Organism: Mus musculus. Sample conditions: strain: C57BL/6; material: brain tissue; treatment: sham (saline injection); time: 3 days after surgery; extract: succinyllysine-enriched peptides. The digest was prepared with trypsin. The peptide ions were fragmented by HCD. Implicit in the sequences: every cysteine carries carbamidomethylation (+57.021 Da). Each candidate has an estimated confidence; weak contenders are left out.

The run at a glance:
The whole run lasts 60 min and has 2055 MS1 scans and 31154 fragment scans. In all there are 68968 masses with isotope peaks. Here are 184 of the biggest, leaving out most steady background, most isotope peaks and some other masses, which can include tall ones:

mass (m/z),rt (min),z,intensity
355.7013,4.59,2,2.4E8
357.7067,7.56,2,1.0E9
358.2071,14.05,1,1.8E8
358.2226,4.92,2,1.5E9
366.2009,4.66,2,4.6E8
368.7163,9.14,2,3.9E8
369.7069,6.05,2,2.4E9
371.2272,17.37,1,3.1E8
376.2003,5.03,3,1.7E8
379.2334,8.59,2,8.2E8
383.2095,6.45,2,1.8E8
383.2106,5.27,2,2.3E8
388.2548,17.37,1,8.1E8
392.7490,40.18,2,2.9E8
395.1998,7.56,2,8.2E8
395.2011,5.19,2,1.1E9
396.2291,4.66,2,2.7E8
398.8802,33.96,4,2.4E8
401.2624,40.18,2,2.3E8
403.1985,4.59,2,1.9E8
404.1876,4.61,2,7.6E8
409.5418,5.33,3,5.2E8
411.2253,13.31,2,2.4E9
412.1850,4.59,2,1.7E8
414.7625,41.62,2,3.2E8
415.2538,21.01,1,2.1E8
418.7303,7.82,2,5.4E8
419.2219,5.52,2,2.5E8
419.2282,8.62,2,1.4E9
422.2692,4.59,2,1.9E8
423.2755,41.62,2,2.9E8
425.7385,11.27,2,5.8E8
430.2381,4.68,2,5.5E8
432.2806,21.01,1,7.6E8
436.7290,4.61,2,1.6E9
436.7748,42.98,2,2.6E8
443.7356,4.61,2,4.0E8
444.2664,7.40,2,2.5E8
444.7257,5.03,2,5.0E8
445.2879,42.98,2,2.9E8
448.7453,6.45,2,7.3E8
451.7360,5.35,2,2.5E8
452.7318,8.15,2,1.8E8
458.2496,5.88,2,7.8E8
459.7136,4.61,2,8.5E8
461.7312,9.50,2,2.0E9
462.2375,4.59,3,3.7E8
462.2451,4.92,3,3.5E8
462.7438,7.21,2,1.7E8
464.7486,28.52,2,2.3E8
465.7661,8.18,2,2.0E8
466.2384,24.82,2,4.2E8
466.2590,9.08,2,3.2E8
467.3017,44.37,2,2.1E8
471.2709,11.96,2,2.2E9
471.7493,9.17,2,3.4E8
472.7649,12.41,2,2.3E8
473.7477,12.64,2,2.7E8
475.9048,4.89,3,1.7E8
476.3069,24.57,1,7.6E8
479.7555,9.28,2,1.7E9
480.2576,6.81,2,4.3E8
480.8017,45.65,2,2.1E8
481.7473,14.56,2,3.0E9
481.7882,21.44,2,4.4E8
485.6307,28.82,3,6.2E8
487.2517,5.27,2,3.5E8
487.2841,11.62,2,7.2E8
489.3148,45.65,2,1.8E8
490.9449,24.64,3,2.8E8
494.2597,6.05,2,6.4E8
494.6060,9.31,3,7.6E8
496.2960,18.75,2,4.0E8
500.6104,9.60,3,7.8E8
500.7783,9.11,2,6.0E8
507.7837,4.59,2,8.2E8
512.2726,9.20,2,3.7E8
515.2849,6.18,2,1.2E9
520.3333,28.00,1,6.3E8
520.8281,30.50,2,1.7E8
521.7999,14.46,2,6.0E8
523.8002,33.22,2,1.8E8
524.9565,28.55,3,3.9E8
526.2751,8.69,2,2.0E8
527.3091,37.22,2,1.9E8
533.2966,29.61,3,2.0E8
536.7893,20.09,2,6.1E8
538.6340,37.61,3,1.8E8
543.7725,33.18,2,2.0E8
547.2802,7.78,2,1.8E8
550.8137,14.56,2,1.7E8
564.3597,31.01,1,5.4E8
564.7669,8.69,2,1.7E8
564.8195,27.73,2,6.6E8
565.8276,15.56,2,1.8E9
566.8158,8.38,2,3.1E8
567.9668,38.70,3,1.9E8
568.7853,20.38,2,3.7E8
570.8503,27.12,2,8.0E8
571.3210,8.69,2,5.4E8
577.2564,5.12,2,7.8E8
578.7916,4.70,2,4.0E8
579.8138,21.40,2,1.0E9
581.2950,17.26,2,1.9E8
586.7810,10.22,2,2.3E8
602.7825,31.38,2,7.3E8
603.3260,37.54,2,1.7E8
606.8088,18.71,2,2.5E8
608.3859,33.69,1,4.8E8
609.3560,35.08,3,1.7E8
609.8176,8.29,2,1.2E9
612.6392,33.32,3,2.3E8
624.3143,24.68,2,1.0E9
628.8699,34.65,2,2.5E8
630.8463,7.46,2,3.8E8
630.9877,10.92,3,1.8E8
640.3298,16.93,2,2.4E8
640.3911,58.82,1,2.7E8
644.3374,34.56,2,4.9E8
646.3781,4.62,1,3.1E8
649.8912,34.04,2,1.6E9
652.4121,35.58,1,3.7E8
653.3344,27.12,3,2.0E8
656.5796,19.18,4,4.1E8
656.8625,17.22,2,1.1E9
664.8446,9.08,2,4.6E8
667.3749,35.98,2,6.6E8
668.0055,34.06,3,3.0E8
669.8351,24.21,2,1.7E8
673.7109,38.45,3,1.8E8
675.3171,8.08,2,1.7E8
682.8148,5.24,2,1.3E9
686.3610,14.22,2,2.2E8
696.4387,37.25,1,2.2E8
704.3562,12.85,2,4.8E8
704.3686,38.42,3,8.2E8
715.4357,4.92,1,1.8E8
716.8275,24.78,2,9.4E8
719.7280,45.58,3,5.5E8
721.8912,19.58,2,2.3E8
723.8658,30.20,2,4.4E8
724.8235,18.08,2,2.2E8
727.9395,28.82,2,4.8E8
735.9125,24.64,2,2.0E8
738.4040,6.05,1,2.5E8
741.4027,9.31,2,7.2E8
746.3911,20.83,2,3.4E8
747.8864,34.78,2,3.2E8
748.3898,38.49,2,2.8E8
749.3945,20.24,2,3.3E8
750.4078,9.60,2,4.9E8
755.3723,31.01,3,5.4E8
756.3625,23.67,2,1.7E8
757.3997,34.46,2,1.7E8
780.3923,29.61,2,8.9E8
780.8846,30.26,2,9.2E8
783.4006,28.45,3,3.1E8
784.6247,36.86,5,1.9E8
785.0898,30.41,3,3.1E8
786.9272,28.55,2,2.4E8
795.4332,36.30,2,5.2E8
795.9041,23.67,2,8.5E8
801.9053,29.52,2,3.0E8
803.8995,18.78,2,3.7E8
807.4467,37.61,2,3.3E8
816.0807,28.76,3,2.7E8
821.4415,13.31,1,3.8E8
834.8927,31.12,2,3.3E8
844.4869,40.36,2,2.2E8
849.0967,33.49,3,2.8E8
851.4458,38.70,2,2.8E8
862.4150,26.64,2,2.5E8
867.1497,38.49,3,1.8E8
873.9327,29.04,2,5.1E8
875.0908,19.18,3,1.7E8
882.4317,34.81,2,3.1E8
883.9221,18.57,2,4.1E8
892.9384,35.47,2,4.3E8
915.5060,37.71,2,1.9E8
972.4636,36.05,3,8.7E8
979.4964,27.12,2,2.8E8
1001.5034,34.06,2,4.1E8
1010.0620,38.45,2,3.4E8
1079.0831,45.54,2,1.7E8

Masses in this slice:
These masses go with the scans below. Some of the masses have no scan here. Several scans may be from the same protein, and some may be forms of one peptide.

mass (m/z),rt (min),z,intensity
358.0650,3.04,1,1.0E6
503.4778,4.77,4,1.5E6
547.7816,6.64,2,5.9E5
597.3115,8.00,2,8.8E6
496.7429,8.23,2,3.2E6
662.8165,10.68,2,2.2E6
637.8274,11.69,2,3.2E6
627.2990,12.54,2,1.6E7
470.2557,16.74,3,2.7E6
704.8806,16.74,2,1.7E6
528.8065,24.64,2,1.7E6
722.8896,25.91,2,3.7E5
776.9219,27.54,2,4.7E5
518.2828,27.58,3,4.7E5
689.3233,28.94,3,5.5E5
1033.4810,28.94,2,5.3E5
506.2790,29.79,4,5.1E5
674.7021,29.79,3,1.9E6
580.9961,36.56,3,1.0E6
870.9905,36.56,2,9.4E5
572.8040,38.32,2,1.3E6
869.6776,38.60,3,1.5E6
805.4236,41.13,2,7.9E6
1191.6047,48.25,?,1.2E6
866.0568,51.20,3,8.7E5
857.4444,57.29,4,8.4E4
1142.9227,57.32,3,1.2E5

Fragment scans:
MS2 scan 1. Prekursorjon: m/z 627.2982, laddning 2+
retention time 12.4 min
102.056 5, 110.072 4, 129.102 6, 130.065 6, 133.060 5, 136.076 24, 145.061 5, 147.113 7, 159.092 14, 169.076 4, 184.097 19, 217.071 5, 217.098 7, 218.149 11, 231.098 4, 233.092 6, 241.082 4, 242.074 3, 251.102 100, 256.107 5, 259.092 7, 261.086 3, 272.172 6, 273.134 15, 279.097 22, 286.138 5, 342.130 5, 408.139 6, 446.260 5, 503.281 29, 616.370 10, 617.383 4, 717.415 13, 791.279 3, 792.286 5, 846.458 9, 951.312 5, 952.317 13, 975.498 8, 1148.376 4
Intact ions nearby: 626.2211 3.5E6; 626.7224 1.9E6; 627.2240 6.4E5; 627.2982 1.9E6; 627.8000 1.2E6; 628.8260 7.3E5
Fragment assignments:
| m/z | ion |
|---|---|
| 102.056 | Imm-E |
| 129.102 | y1-H2O |
| 136.076 | Imm-Y |
| 147.113 | y1 |
| 218.149 | y2 |
| 231.098 | int ET |
| 241.082 | int EE-H2O |
| 251.102 | a2 |
| 259.092 | int EE |
| 261.086 | b2-H2O |
| 279.097 | b2 |
| 286.138 | int GK(+100.02) |
| 408.139 | b3 |
| 446.260 | y3 |
| 503.281 | y4 |
| 616.370 | y5 |
| 717.415 | y6 |
| 846.458 | y7 |
| 975.498 | y8 |
Possible peptides:
#1 DYEETIGK(+100.02)AK	0.99
Source protein: Alpha-aminoadipic semialdehyde dehydrogenase (Aldh7a1, Q9DBF1)

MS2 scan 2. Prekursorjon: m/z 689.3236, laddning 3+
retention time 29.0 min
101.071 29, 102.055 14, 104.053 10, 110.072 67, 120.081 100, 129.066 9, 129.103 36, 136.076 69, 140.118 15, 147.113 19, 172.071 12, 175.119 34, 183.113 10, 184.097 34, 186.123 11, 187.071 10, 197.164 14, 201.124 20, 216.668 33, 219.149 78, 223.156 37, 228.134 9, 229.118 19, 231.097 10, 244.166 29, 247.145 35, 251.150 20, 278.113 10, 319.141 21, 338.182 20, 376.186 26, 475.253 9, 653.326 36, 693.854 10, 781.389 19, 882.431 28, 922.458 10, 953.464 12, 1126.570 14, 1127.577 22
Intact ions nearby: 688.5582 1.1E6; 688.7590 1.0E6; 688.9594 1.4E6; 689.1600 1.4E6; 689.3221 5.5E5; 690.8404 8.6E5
Fragment assignments:
| m/z | ion |
|---|---|
| 101.071 | Imm-Q |
| 102.055 | Imm-E |
| 104.053 | Imm-M |
| 120.081 | Imm-F |
| 136.076 | Imm-Y |
| 175.119 | y1 |
| 201.124 | int VE-CO |
| 219.149 | a2 |
| 229.118 | int VE |
| 231.097 | int TE |
| 247.145 | b2 |
| 278.113 | int YN |
| 338.182 | y2 |
| 376.186 | b3 |
| 475.253 | b4 |
| 653.326 | y4 |
| 781.389 | y5 |
| 882.431 | y6 |
| 953.464 | y7 |
Possible peptides:
#1 FVEVMTEYNATQSK(+100.02)YR	0.99
Source protein: Syntaxin-1B (Stx1b, P61264)

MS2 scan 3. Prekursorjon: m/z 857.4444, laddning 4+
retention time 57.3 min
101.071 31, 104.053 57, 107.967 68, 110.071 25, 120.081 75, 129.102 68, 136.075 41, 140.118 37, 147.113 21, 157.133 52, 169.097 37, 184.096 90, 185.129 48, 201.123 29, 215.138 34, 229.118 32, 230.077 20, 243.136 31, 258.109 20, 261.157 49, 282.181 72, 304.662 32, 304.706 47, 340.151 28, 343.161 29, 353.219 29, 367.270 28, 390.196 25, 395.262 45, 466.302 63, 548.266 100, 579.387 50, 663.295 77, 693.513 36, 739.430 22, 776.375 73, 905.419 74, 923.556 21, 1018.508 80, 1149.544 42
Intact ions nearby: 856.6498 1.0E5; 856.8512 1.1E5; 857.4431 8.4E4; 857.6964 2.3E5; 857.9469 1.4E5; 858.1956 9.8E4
Fragment assignments:
| m/z | ion |
|---|---|
| 101.071 | Imm-Q |
| 104.053 | Imm-M |
| 129.102 | y1-H2O |
| 147.113 | y1 |
| 157.133 | a2 |
| 169.097 | int AP |
| 185.129 | b2 |
| 201.123 | int IS |
| 215.138 | int LE-CO |
| 229.118 | int VE |
| 230.077 | int DN |
| 243.136 | int LE |
| 258.109 | int EQ |
| 261.157 | y2 |
| 282.181 | b3 |
| 343.161 | int LDN |
| 353.219 | b4 |
| 390.196 | y3 |
| 466.302 | b5 |
| 548.266 | y5 |
| 579.387 | b6 |
| 663.295 | y6 |
| 776.375 | y7 |
| 905.419 | y8 |
| 923.556 | b10 |
| 1018.508 | y9 |
| 1149.544 | y10 |
Possible peptides:
#1 IAPALISSGISVVEQEK(+100.02)LDNLMLELDGTENK	0.99
Source protein: Gamma-enolase (Eno2, P17183)

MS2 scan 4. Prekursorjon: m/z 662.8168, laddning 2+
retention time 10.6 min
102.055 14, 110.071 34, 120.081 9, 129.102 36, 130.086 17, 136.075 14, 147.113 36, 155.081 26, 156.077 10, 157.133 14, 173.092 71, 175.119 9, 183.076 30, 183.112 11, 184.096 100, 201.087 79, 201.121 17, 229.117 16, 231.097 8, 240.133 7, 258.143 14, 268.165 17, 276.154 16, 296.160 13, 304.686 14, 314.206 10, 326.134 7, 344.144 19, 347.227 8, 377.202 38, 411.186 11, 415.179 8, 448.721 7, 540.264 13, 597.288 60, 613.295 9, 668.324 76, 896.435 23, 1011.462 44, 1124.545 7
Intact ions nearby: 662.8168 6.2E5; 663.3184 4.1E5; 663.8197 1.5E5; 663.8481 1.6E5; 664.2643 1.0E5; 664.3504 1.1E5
Fragment assignments:
| m/z | ion |
|---|---|
| 102.055 | a1 |
| 129.102 | y1-H2O |
| 130.086 | y1-NH3 |
| 136.075 | Imm-Y |
| 147.113 | y1 |
| 173.092 | a2 |
| 183.076 | b2-H2O |
| 201.087 | b2 |
| 201.121 | int ID-CO |
| 229.117 | int ID |
| 231.097 | int TE |
| 258.143 | y2-H2O |
| 276.154 | y2 |
| 296.160 | b3-H2O |
| 344.144 | int DK(+100.02) |
| 377.202 | y3 |
| 411.186 | b4-H2O |
| 415.179 | int DK(+100.02)A |
| 448.721 | y7^2 |
| 540.264 | y4 |
| 597.288 | y5 |
| 668.324 | y6 |
| 896.435 | y7 |
| 1011.462 | y8 |
| 1124.545 | y9 |
Possible peptides:
#1 EAIDK(+100.02)AGYTEK	0.99
Source protein: Gamma-enolase (Eno2, P17183)

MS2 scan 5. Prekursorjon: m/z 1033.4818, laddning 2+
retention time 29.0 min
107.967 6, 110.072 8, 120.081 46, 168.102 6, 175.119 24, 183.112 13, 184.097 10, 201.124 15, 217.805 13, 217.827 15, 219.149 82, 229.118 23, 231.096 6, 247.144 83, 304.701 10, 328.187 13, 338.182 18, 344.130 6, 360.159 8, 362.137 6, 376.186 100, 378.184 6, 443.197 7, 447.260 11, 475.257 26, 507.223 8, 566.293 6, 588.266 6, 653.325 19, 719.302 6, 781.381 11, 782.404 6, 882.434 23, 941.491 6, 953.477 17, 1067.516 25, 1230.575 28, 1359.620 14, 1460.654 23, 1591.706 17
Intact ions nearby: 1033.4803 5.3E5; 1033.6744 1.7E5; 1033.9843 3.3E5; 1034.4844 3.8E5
The same neutral mass as scan 2, at another charge and at about the same time. Recurring here: that scan's b3, b4, y1, y2, y4, y5, y6 and y7.
Fragment assignments:
| m/z | ion |
|---|---|
| 120.081 | Imm-F |
| 175.119 | y1 |
| 201.124 | int VE-CO |
| 219.149 | a2 |
| 229.118 | int VE |
| 231.096 | int TE |
| 247.144 | b2 |
| 328.187 | int VEV |
| 338.182 | y2 |
| 344.130 | int MTE-H2O |
| 360.159 | int EVM |
| 362.137 | int MTE |
| 376.186 | b3 |
| 447.260 | a4 |
| 475.257 | b4 |
| 566.293 | y3 |
| 653.325 | y4 |
| 781.381 | y5 |
| 882.434 | y6 |
| 953.477 | y7 |
| 1067.516 | y8 |
| 1230.575 | y9 |
| 1359.620 | y10 |
| 1460.654 | y11 |
| 1591.706 | y12 |
Possible peptides:
#1 FVEVMTEYNATQSK(+100.02)YR	0.99
Source protein: Syntaxin-1B (Stx1b, P61264)

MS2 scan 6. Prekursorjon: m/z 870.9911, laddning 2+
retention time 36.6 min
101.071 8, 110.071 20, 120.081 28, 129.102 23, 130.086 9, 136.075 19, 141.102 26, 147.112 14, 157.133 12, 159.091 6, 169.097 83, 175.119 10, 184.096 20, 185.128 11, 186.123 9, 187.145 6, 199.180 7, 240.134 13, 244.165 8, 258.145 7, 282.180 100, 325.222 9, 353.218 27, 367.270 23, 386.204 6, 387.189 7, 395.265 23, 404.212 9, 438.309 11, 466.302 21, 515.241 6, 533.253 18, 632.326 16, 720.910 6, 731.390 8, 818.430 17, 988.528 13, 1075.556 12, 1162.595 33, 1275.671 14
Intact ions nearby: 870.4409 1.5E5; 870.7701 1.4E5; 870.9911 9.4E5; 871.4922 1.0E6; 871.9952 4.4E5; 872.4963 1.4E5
Against scan 3, this peptide measures about 1685.78 Da lighter. The peaks in common include that scan's b2, b3, b4, b5 and y1.
Fragment assignments:
| m/z | ion |
|---|---|
| 101.071 | Imm-Q |
| 129.102 | y1-H2O |
| 130.086 | y1-NH3 |
| 141.102 | int AP-CO |
| 147.112 | y1 |
| 157.133 | a2 |
| 169.097 | int AP |
| 185.128 | b2 |
| 240.134 | int APA |
| 258.145 | y2-H2O |
| 282.180 | b3 |
| 325.222 | a4 |
| 353.218 | b4 |
| 386.204 | y3-H2O |
| 387.189 | y3-NH3 |
| 395.265 | int PALI |
| 404.212 | y3 |
| 438.309 | a5 |
| 466.302 | b5 |
| 515.241 | y4-H2O |
| 533.253 | y4 |
| 632.326 | y5 |
| 731.390 | y6 |
| 818.430 | y7 |
| 988.528 | y9 |
| 1075.556 | y10 |
| 1162.595 | y11 |
| 1275.671 | y12 |
Possible peptides:
#1 IAPALISSGISVVEQEK	0.99
Source protein: Gamma-enolase (Eno2, P17183)

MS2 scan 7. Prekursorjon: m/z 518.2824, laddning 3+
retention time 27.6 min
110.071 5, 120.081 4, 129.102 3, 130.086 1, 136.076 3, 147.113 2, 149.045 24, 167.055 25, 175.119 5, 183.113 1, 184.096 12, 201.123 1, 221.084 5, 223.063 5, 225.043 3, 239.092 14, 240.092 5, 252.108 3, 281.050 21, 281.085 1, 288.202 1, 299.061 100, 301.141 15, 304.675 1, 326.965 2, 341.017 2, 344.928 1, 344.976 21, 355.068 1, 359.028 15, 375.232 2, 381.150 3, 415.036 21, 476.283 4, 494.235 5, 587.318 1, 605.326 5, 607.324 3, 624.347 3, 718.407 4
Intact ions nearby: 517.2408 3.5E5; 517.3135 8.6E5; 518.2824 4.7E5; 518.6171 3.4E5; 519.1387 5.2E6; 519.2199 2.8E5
Fragment assignments:
| m/z | ion |
|---|---|
| 110.071 | Imm-H |
| 175.119 | y1 |
| 252.108 | b2 |
| 288.202 | y2 |
| 375.232 | y3 |
| 381.150 | b3 |
| 476.283 | y4 |
| 494.235 | b4 |
| 587.318 | y5-H2O |
| 605.326 | y5 |
| 607.324 | b5 |
| 718.407 | y6 |
Possible peptides:
#1 HNEIIK(+100.02)LETSIR	0.90
Source protein: Syntaxin-1B (Stx1b, P61264)

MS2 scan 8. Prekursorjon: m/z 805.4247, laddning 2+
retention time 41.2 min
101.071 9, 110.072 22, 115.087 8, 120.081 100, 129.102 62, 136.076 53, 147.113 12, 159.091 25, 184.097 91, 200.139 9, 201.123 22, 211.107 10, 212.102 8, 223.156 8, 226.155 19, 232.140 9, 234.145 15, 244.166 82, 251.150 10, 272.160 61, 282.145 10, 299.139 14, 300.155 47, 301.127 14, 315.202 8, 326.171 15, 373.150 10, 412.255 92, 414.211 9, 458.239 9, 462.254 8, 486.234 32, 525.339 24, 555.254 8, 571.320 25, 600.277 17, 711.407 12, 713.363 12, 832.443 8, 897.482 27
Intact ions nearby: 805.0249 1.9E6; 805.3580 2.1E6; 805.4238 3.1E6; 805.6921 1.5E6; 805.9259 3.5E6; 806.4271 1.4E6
Fragment assignments:
| m/z | ion |
|---|---|
| 129.102 | y1-H2O |
| 147.113 | y1 |
| 159.091 | Imm-W |
| 201.123 | a1 |
| 226.155 | y2-H2O |
| 244.166 | y2 |
| 272.160 | a2 |
| 282.145 | b2-H2O |
| 300.155 | b2 |
| 301.127 | int WN |
| 315.202 | y3 |
| 326.171 | int DIP |
| 373.150 | int WAD |
| 412.255 | y4 |
| 414.211 | int WNI |
| 458.239 | a3 |
| 486.234 | b3 |
| 525.339 | y5 |
| 600.277 | b4 |
| 711.407 | y7 |
| 713.363 | b5 |
| 897.482 | y8 |
Possible peptides:
#1 K(+100.02)AWNIWADIPAPK	0.99
Source protein: Alpha-aminoadipic semialdehyde dehydrogenase (Aldh7a1, Q9DBF1)

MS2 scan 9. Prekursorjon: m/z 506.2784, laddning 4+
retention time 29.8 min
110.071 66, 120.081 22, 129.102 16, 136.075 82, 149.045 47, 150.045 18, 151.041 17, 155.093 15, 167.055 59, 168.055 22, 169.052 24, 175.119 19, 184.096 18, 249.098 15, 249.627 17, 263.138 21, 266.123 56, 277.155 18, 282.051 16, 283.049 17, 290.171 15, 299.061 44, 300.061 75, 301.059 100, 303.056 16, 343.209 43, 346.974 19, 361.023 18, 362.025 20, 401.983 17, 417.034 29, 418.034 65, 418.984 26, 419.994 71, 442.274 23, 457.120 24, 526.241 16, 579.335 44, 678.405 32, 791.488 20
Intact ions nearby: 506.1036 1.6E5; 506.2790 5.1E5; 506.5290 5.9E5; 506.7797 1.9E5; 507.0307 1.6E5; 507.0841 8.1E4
Fragment assignments:
| m/z | ion |
|---|---|
| 110.071 | Imm-H |
| 136.075 | Imm-Y |
| 175.119 | y1 |
| 249.098 | b2-NH3 |
| 266.123 | b2 |
| 290.171 | y5^2 |
| 343.209 | y3 |
| 442.274 | y4 |
| 526.241 | b4 |
| 579.335 | y5 |
| 678.405 | y6 |
| 791.488 | y7 |
Possible peptides:
#1 HQPYTTQVYLIVHVPAR	0.99
Source protein: IgLON family member 5 (Iglon5, Q8HW98)

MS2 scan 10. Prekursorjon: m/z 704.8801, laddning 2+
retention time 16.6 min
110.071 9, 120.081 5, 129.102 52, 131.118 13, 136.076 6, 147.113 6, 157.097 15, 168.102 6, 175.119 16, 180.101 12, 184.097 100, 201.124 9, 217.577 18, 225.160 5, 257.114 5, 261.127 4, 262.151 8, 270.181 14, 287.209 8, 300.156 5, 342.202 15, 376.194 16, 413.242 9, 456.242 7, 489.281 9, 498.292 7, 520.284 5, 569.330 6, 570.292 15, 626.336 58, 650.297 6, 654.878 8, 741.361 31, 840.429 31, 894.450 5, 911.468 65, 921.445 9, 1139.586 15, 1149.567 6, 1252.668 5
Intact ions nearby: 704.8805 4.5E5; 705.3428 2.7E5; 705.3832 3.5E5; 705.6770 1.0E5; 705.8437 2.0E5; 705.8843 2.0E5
Fragment assignments:
| m/z | ion |
|---|---|
| 110.071 | Imm-H |
| 129.102 | a2 |
| 157.097 | b2 |
| 175.119 | y1 |
| 262.151 | y2 |
| 270.181 | b3 |
| 300.156 | int K(+100.02)A |
| 342.202 | int LK(+100.02) |
| 376.194 | y3 |
| 413.242 | int LK(+100.02)A |
| 456.242 | y8^2 |
| 489.281 | y4 |
| 498.292 | b4 |
| 569.330 | b5 |
| 570.292 | y9^2 |
| 626.336 | y5 |
| 741.361 | y6 |
| 840.429 | y7 |
| 894.450 | y8-NH3 |
| 911.468 | y8 |
| 1139.586 | y9 |
| 1252.668 | y10 |
Possible peptides:
#1 GVLK(+100.02)AVDHINSR	0.99
Source protein: Gamma-enolase (Eno2, P17183)

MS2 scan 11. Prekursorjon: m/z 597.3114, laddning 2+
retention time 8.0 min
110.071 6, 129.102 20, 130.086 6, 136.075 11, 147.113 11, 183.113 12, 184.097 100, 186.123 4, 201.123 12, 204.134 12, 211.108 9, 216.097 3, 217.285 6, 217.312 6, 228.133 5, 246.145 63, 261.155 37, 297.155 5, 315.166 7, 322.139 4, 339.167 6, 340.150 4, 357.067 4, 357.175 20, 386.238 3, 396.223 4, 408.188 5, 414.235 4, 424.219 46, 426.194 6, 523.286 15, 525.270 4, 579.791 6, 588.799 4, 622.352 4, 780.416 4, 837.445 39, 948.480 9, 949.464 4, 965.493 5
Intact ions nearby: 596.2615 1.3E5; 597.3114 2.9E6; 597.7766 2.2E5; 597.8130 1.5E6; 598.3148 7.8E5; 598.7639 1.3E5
Fragment assignments:
| m/z | ion |
|---|---|
| 129.102 | y1-H2O |
| 130.086 | y1-NH3 |
| 136.075 | Imm-Y |
| 147.113 | y1 |
| 186.123 | y2-H2O |
| 201.123 | a1 |
| 204.134 | y2 |
| 216.097 | int GGT |
| 261.155 | y3 |
| 315.166 | int GGTV |
| 339.167 | b2-H2O |
| 340.150 | b2-NH3 |
| 357.175 | b2 |
| 424.219 | y4 |
| 523.286 | y5 |
| 588.799 | precursor-NH3^2 |
| 622.352 | y6 |
| 780.416 | y8 |
| 837.445 | y9 |
| 948.480 | y10-NH3 |
| 965.493 | y10 |
Possible peptides:
#1 K(+100.02)QGGTVVYGGK	0.99
Source protein: Alpha-aminoadipic semialdehyde dehydrogenase (Aldh7a1, Q9DBF1)

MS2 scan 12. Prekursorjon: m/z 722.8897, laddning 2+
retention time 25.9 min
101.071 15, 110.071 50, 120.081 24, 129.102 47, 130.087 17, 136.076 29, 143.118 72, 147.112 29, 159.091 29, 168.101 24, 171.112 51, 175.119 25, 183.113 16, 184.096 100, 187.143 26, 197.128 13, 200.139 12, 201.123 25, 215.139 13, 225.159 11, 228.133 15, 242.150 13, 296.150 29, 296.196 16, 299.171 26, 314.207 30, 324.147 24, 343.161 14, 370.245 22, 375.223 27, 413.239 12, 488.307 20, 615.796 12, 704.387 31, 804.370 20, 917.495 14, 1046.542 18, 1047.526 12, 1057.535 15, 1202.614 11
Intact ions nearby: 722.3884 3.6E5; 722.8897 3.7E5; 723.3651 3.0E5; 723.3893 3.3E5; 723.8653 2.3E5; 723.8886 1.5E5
Fragment assignments:
| m/z | ion |
|---|---|
| 129.102 | y1-H2O |
| 130.087 | y1-NH3 |
| 143.118 | a2 |
| 147.112 | y1 |
| 171.112 | b2 |
| 228.133 | int AGV |
| 242.150 | b3 |
| 299.171 | b4 |
| 343.161 | int VEN |
| 375.223 | y2 |
| 488.307 | y3 |
| 704.387 | y5 |
| 917.495 | y7 |
| 1046.542 | y8 |
| 1202.614 | y10 |
Possible peptides:
#1 GLAGVENVSELK(+100.02)K via the M+1 peak	0.90
Source protein: Glycogen phosphorylase, muscle form (Pygm, Q9WUB3)

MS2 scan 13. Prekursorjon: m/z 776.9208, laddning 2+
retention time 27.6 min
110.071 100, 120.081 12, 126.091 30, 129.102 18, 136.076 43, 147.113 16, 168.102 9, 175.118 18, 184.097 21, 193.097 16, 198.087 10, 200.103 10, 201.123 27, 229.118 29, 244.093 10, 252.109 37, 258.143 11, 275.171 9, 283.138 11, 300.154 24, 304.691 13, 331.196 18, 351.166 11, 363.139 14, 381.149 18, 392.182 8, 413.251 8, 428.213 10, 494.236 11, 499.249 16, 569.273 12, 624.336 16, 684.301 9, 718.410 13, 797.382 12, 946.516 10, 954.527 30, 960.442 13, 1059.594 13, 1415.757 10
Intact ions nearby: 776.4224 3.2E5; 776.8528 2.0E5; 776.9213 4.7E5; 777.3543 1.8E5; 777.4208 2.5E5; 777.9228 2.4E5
The same neutral mass as scan 7, at another charge and at about the same time. Shared peaks include that scan's b2, b3, b4, y1 and y6.
Fragment assignments:
| m/z | ion |
|---|---|
| 110.071 | Imm-H |
| 175.118 | y1 |
| 252.109 | b2 |
| 363.139 | b3-H2O |
| 381.149 | b3 |
| 494.236 | b4 |
| 718.410 | y6 |
| 946.516 | y7 |
| 1059.594 | y8 |
| 1415.757 | y11 |
Possible peptides:
#1 HNEIIK(+100.02)LETSIR	0.99
Source protein: Syntaxin-1B (Stx1b, P61264)

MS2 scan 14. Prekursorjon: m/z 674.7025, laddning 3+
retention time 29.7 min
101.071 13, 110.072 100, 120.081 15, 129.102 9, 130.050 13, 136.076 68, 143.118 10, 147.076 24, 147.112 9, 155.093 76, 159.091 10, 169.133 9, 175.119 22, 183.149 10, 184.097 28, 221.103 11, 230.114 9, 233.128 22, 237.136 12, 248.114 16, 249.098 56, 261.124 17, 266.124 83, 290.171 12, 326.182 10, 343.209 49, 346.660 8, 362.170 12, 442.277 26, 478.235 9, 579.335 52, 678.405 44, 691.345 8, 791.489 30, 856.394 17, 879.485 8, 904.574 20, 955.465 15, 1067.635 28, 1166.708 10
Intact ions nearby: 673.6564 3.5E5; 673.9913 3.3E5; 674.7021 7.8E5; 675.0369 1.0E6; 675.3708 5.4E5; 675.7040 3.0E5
The same neutral mass as scan 9, at another charge and at about the same time. Shared peaks include that scan's b2, y1, y3, y4, y5, y5^2, y6 and y7.
Fragment assignments:
| m/z | ion |
|---|---|
| 101.071 | Imm-Q |
| 110.072 | Imm-H |
| 136.076 | Imm-Y |
| 175.119 | y1 |
| 230.114 | int TQ |
| 233.128 | int PY-CO |
| 237.136 | int VH |
| 248.114 | b2-H2O |
| 249.098 | b2-NH3 |
| 261.124 | int PY |
| 266.124 | b2 |
| 290.171 | y5^2 |
| 326.182 | y3-NH3 |
| 343.209 | y3 |
| 362.170 | int PYT |
| 442.277 | y4 |
| 478.235 | b8^2 |
| 579.335 | y5 |
| 678.405 | y6 |
| 791.489 | y7 |
| 856.394 | b7 |
| 904.574 | y8 |
| 955.465 | b8 |
| 1067.635 | y9 |
| 1166.708 | y10 |
Possible peptides:
#1 HQPYTTQVYLIVHVPAR	0.99
Source protein: IgLON family member 5 (Iglon5, Q8HW98)

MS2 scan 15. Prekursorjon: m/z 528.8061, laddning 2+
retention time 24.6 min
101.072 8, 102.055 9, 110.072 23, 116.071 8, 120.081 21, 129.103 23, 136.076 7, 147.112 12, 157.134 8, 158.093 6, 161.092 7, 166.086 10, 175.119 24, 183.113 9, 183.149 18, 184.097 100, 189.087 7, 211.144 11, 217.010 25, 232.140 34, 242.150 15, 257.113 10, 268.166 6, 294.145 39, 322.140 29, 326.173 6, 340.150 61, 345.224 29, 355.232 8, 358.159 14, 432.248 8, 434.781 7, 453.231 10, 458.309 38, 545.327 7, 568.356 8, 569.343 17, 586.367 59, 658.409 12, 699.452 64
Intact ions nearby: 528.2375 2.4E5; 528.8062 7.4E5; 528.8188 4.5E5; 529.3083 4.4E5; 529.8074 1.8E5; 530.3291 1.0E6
Fragment assignments:
| m/z | ion |
|---|---|
| 101.072 | Imm-Q |
| 102.055 | a1 |
| 158.093 | y1-NH3 |
| 175.119 | y1 |
| 232.140 | y2 |
| 242.150 | int IQ |
| 340.150 | b2-H2O |
| 345.224 | y3 |
| 355.232 | int IQL |
| 358.159 | b2 |
| 453.231 | b3-H2O |
| 458.309 | y4 |
| 569.343 | y5-NH3 |
| 586.367 | y5 |
| 699.452 | y6 |
Possible peptides:
#1 EK(+100.02)IQLLGR	0.99
Source protein: Alpha-aminoadipic semialdehyde dehydrogenase (Aldh7a1, Q9DBF1)

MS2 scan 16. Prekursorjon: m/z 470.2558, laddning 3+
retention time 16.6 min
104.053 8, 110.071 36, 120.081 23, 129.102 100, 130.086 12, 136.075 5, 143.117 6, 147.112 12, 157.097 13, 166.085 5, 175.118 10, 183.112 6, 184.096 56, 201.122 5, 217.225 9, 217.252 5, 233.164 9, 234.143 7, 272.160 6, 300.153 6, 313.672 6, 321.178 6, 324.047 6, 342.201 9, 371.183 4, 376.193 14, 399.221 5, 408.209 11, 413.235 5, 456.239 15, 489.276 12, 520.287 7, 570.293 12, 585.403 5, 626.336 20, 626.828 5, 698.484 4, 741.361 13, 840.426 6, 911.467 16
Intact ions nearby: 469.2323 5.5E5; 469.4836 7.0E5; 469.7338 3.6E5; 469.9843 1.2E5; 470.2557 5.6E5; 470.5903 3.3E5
Same neutral mass as scan 10, at another charge and at about the same time. The peaks in common include that scan's y3, y4, y5, y6, y7, y8, y8^2 and y9^2.
Fragment assignments:
| m/z | ion |
|---|---|
| 110.071 | Imm-H |
| 129.102 | a2 |
| 157.097 | b2 |
| 175.118 | y1 |
| 272.160 | int K(+100.02)A-CO |
| 300.153 | int K(+100.02)A |
| 313.672 | y5^2 |
| 342.201 | int LK(+100.02) |
| 371.183 | y6^2 |
| 376.193 | y3 |
| 399.221 | int K(+100.02)AV |
| 413.235 | int LK(+100.02)A |
| 456.239 | y8^2 |
| 489.276 | y4 |
| 570.293 | y9^2 |
| 626.336 | y5 |
| 626.828 | y10^2 |
| 741.361 | y6 |
| 840.426 | y7 |
| 911.467 | y8 |
Possible peptides:
#1 GVLK(+100.02)AVDHINSR	0.99
Source protein: Gamma-enolase (Eno2, P17183)

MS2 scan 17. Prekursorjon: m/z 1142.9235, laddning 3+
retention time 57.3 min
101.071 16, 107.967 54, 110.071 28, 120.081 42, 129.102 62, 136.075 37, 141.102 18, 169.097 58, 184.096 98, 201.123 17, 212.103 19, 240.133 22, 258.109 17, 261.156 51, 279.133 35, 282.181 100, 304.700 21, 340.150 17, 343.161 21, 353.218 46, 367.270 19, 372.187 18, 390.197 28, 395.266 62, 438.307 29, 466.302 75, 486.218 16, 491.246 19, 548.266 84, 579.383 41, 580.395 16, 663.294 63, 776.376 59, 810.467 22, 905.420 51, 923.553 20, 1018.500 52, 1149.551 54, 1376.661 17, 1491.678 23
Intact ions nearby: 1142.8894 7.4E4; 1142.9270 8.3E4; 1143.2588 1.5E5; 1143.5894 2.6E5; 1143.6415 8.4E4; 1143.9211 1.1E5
The same neutral mass as scan 3, in a different charge state and at about the same time. Recurring here: scan 3's y2, y3, y5, y6, y7, y8, y9 and y10.
Fragment assignments:
| m/z | ion |
|---|---|
| 101.071 | Imm-Q |
| 129.102 | y1-H2O |
| 141.102 | int AP-CO |
| 169.097 | int AP |
| 201.123 | int IS |
| 240.133 | int APA |
| 258.109 | int EQ |
| 261.156 | y2 |
| 282.181 | b3 |
| 343.161 | int LDN |
| 353.218 | b4 |
| 372.187 | y3-H2O |
| 390.197 | y3 |
| 395.266 | int PALI |
| 438.307 | a5 |
| 466.302 | b5 |
| 486.218 | int QEK(+100.02) |
| 491.246 | y4 |
| 548.266 | y5 |
| 579.383 | b6 |
| 663.294 | y6 |
| 776.376 | y7 |
| 810.467 | b9 |
| 905.420 | y8 |
| 923.553 | b10 |
| 1018.500 | y9 |
| 1149.551 | y10 |
| 1376.661 | y12 |
| 1491.678 | y13 |
Possible peptides:
#1 IAPALISSGISVVEQEK(+100.02)LDNLMLELDGTENK	0.99
Source protein: Gamma-enolase (Eno2, P17183)

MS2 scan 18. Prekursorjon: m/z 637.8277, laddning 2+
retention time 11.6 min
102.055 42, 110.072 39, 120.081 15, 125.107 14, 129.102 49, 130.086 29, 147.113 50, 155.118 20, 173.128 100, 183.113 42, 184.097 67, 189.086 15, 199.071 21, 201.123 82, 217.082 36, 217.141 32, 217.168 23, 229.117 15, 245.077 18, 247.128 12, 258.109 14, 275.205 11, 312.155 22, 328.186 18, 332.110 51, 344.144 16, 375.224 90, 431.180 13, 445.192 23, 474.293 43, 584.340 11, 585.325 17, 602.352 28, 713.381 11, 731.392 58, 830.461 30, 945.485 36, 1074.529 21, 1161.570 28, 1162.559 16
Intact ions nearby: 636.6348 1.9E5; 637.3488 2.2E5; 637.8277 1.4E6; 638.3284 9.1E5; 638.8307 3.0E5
Fragment assignments:
| m/z | ion |
|---|---|
| 102.055 | Imm-E |
| 129.102 | y1-H2O |
| 130.086 | y1-NH3 |
| 147.113 | y1 |
| 173.128 | a2 |
| 183.113 | b2-H2O |
| 189.086 | int SE-CO |
| 199.071 | int SE-H2O |
| 201.123 | b2 |
| 217.082 | int SE |
| 229.117 | int VE |
| 245.077 | int ED |
| 258.109 | int EQ |
| 312.155 | b3-H2O |
| 328.186 | int VK(+100.02) |
| 332.110 | int SED |
| 344.144 | int EDV |
| 375.224 | y2 |
| 431.180 | int SEDV |
| 445.192 | b4 |
| 474.293 | y3 |
| 584.340 | y4-H2O |
| 585.325 | y4-NH3 |
| 602.352 | y4 |
| 713.381 | y5-H2O |
| 731.392 | y5 |
| 830.461 | y6 |
| 945.485 | y7 |
| 1074.529 | y8 |
| 1161.570 | y9 |
Possible peptides:
#1 LSEDVEQVK(+100.02)K	0.99
Source protein: Syntaxin-1B (Stx1b, P61264)

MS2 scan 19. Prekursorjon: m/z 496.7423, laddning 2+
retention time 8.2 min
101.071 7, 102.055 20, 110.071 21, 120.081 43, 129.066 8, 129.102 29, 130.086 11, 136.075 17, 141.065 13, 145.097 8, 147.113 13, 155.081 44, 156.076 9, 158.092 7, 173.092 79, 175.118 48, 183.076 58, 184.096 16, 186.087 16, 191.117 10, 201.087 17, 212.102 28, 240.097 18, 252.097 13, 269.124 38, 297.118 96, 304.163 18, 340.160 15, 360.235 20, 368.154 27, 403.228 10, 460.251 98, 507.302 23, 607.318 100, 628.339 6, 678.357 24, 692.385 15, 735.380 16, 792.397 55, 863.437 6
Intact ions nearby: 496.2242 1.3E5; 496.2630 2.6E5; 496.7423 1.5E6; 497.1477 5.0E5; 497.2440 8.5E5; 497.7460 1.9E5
Fragment assignments:
| m/z | ion |
|---|---|
| 101.071 | int AG-CO |
| 102.055 | a1 |
| 120.081 | Imm-F |
| 129.066 | int AG |
| 158.092 | y1-NH3 |
| 173.092 | a2 |
| 175.118 | y1 |
| 183.076 | b2-H2O |
| 186.087 | int AGG |
| 201.087 | b2 |
| 240.097 | b3-H2O |
| 297.118 | b4-H2O |
| 304.163 | y4^2 |
| 368.154 | b5-H2O |
| 403.228 | y2 |
| 460.251 | y3 |
| 607.318 | y4 |
| 678.357 | y5 |
| 735.380 | y6 |
| 792.397 | y7 |
| 863.437 | y8 |
Possible peptides:
#1 EAGGAFGK(+100.02)R	0.99
Source protein: ATPase inhibitor, mitochondrial (Atp5if1, O35143)

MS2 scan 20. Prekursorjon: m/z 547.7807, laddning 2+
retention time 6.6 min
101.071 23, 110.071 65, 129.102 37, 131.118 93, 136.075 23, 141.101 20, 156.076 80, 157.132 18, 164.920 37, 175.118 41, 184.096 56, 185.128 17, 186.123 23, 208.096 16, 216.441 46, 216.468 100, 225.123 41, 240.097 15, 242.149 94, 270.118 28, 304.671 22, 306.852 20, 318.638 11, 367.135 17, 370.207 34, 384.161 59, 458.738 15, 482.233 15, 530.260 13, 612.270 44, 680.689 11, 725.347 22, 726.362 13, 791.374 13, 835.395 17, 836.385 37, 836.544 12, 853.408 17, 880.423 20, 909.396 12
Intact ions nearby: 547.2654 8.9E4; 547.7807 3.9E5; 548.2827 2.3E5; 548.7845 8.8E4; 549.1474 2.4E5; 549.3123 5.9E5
Fragment assignments:
| m/z | ion |
|---|---|
| 101.071 | Imm-Q |
| 110.071 | Imm-H |
| 156.076 | y1 |
| 225.123 | b2-NH3 |
| 242.149 | b2 |
| 270.118 | y2 |
| 367.135 | y3-NH3 |
| 370.207 | b3 |
| 384.161 | y3 |
| 612.270 | y4 |
| 725.347 | y5 |
| 836.385 | y6-NH3 |
| 853.408 | y6 |
Possible peptides:
#1 IQQLK(+100.02)NNH	0.99
Source protein: ATPase inhibitor, mitochondrial (Atp5if1, O35143)

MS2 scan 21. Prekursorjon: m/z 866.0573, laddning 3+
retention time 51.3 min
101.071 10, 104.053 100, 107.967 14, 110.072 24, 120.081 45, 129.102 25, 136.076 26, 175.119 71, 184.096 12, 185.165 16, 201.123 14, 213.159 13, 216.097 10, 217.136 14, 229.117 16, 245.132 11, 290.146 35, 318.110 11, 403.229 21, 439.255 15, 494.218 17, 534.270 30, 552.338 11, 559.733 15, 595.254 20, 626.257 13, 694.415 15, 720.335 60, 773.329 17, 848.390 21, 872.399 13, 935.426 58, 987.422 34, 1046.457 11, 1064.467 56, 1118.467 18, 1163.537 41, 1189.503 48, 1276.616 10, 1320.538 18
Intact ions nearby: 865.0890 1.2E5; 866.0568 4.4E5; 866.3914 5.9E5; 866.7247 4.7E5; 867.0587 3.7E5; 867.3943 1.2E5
Fragment assignments:
| m/z | ion |
|---|---|
| 101.071 | Imm-Q |
| 104.053 | Imm-M |
| 110.072 | Imm-H |
| 120.081 | Imm-F |
| 175.119 | y1 |
| 185.165 | int LV-CO |
| 201.123 | int VE-CO |
| 213.159 | int LV |
| 216.097 | int SQ |
| 217.136 | int ML-CO |
| 229.117 | int VE |
| 245.132 | int ML |
| 290.146 | y2 |
| 318.110 | int DMA |
| 403.229 | y3 |
| 494.218 | b8^2 |
| 534.270 | y4 |
| 559.733 | b9^2 |
| 595.254 | b10^2 |
| 626.257 | b5 |
| 720.335 | y6 |
| 773.329 | b6 |
| 848.390 | y7 |
| 872.399 | b7 |
| 935.426 | y8 |
| 987.422 | b8 |
| 1046.457 | y9-H2O |
| 1064.467 | y9 |
| 1118.467 | b9 |
| 1163.537 | y10 |
| 1189.503 | b10 |
| 1276.616 | y11 |
| 1320.538 | b11 |
Possible peptides:
#1 ELHDMFVDMAMLVESQGEMIDR	0.98
Source protein: Syntaxin-1B (Stx1b, P61264)

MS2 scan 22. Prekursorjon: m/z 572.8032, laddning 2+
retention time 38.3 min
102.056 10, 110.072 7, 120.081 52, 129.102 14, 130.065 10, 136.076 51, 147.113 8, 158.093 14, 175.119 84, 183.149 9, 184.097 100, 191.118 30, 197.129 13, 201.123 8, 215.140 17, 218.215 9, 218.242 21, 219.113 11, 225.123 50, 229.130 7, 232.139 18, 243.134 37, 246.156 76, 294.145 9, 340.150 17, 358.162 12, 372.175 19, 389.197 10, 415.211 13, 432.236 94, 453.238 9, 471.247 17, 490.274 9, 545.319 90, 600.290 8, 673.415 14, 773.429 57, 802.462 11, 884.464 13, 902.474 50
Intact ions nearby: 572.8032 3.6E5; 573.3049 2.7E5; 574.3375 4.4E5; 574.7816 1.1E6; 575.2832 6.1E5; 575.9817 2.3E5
Fragment assignments:
| m/z | ion |
|---|---|
| 102.056 | a1 |
| 158.093 | y1-NH3 |
| 175.119 | y1 |
| 215.140 | a2 |
| 225.123 | b2-H2O |
| 229.130 | y2-NH3 |
| 243.134 | b2 |
| 246.156 | y2 |
| 340.150 | int EK(+100.02)-H2O |
| 358.162 | int EK(+100.02) |
| 372.175 | b3 |
| 415.211 | y3-NH3 |
| 432.236 | y3 |
| 453.238 | int IEK(+100.02)-H2O |
| 471.247 | int IEK(+100.02) |
| 545.319 | y4 |
| 600.290 | b4 |
| 773.429 | y5 |
| 884.464 | y6-H2O |
| 902.474 | y6 |
Possible peptides:
#1 (+42.01)-SIEK(+100.02)IWAR	0.99
Source protein: Gamma-enolase (Eno2, P17183)

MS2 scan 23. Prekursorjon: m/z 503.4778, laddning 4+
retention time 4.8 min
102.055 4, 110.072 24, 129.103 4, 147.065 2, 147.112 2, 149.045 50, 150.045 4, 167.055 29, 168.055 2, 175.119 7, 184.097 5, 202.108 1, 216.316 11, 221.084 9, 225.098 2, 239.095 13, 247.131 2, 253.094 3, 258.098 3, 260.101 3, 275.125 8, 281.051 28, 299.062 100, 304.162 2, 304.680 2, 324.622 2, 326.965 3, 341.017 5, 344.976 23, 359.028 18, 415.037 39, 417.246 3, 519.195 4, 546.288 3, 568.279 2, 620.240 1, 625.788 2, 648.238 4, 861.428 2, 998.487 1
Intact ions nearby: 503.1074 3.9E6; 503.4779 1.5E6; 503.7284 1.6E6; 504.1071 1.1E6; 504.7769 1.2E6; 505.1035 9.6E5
Fragment assignments:
| m/z | ion |
|---|---|
| 102.055 | Imm-E |
| 110.072 | Imm-H |
| 175.119 | y1 |
| 247.131 | a2 |
| 260.101 | b4^2 |
| 275.125 | b2 |
| 304.162 | y2 |
| 324.622 | b5^2 |
| 417.246 | y3 |
| 519.195 | b4 |
| 546.288 | y4 |
| 568.279 | y8^2 |
| 620.240 | a5 |
| 625.788 | y9^2 |
| 648.238 | b5 |
| 861.428 | y6 |
| 998.487 | y7 |
Possible peptides:
#1 HHEDEIDHHSK(+100.02)EIER	0.99
Source protein: ATPase inhibitor, mitochondrial (Atp5if1, O35143)

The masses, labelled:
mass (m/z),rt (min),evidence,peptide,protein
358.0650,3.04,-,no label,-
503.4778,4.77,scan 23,HHEDEIDHHSK(+100.02)EIER,Atp5if1
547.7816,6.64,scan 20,IQQLK(+100.02)NNH,Atp5if1
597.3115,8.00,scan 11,K(+100.02)QGGTVVYGGK,Aldh7a1
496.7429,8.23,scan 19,EAGGAFGK(+100.02)R,Atp5if1
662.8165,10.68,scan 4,EAIDK(+100.02)AGYTEK,Eno2
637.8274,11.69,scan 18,LSEDVEQVK(+100.02)K,Stx1b
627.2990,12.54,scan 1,DYEETIGK(+100.02)AK,Aldh7a1
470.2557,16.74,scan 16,GVLK(+100.02)AVDHINSR,Eno2
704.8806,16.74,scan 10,GVLK(+100.02)AVDHINSR,Eno2
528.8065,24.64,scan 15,EK(+100.02)IQLLGR,Aldh7a1
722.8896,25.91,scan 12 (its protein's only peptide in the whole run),GLAGVENVSELK(+100.02)K via the M+1 peak,Pygm (rests on one peptide)
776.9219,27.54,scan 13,HNEIIK(+100.02)LETSIR,Stx1b
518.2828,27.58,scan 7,HNEIIK(+100.02)LETSIR,Stx1b
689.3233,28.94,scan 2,FVEVMTEYNATQSK(+100.02)YR,Stx1b
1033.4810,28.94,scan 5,FVEVMTEYNATQSK(+100.02)YR,Stx1b
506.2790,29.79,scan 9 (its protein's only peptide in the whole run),HQPYTTQVYLIVHVPAR,Iglon5 (rests on one peptide)
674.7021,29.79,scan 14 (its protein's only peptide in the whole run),HQPYTTQVYLIVHVPAR,Iglon5 (rests on one peptide)
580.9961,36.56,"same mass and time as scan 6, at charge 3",IAPALISSGISVVEQEK,Eno2
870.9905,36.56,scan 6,IAPALISSGISVVEQEK,Eno2
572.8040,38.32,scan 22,(+42.01)-SIEK(+100.02)IWAR,Eno2
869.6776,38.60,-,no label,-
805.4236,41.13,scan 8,K(+100.02)AWNIWADIPAPK,Aldh7a1
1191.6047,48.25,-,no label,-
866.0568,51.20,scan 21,ELHDMFVDMAMLVESQGEMIDR,Stx1b
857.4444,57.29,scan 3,IAPALISSGISVVEQEK(+100.02)LDNLMLELDGTENK,Eno2
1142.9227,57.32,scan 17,IAPALISSGISVVEQEK(+100.02)LDNLMLELDGTENK,Eno2

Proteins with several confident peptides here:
- Scans 1, 8, 11 and 15: 4 peptides of Alpha-aminoadipic semialdehyde dehydrogenase (Aldh7a1, Q9DBF1). These scans cover residues 87-109, 123-130 and 390-400 of its 539 residues.
- Scans 2, 5, 7, 13, 18 and 21: 4 peptides of Syntaxin-1B (Stx1b, P61264). These scans cover residues 46-55, 126-141 and 198-231 of its 288 residues.
- Scans 3, 4, 6, 10, 16, 17 and 22: 5 peptides of Gamma-enolase (Eno2, P17183). These scans cover residues 2-9, 61-103 and 229-239 of its 434 residues.
- Scans 19, 20 and 23: 3 peptides of ATPase inhibitor, mitochondrial (Atp5if1, O35143). These scans cover residues 42-50, 73-87 and 99-106 of its 106 residues.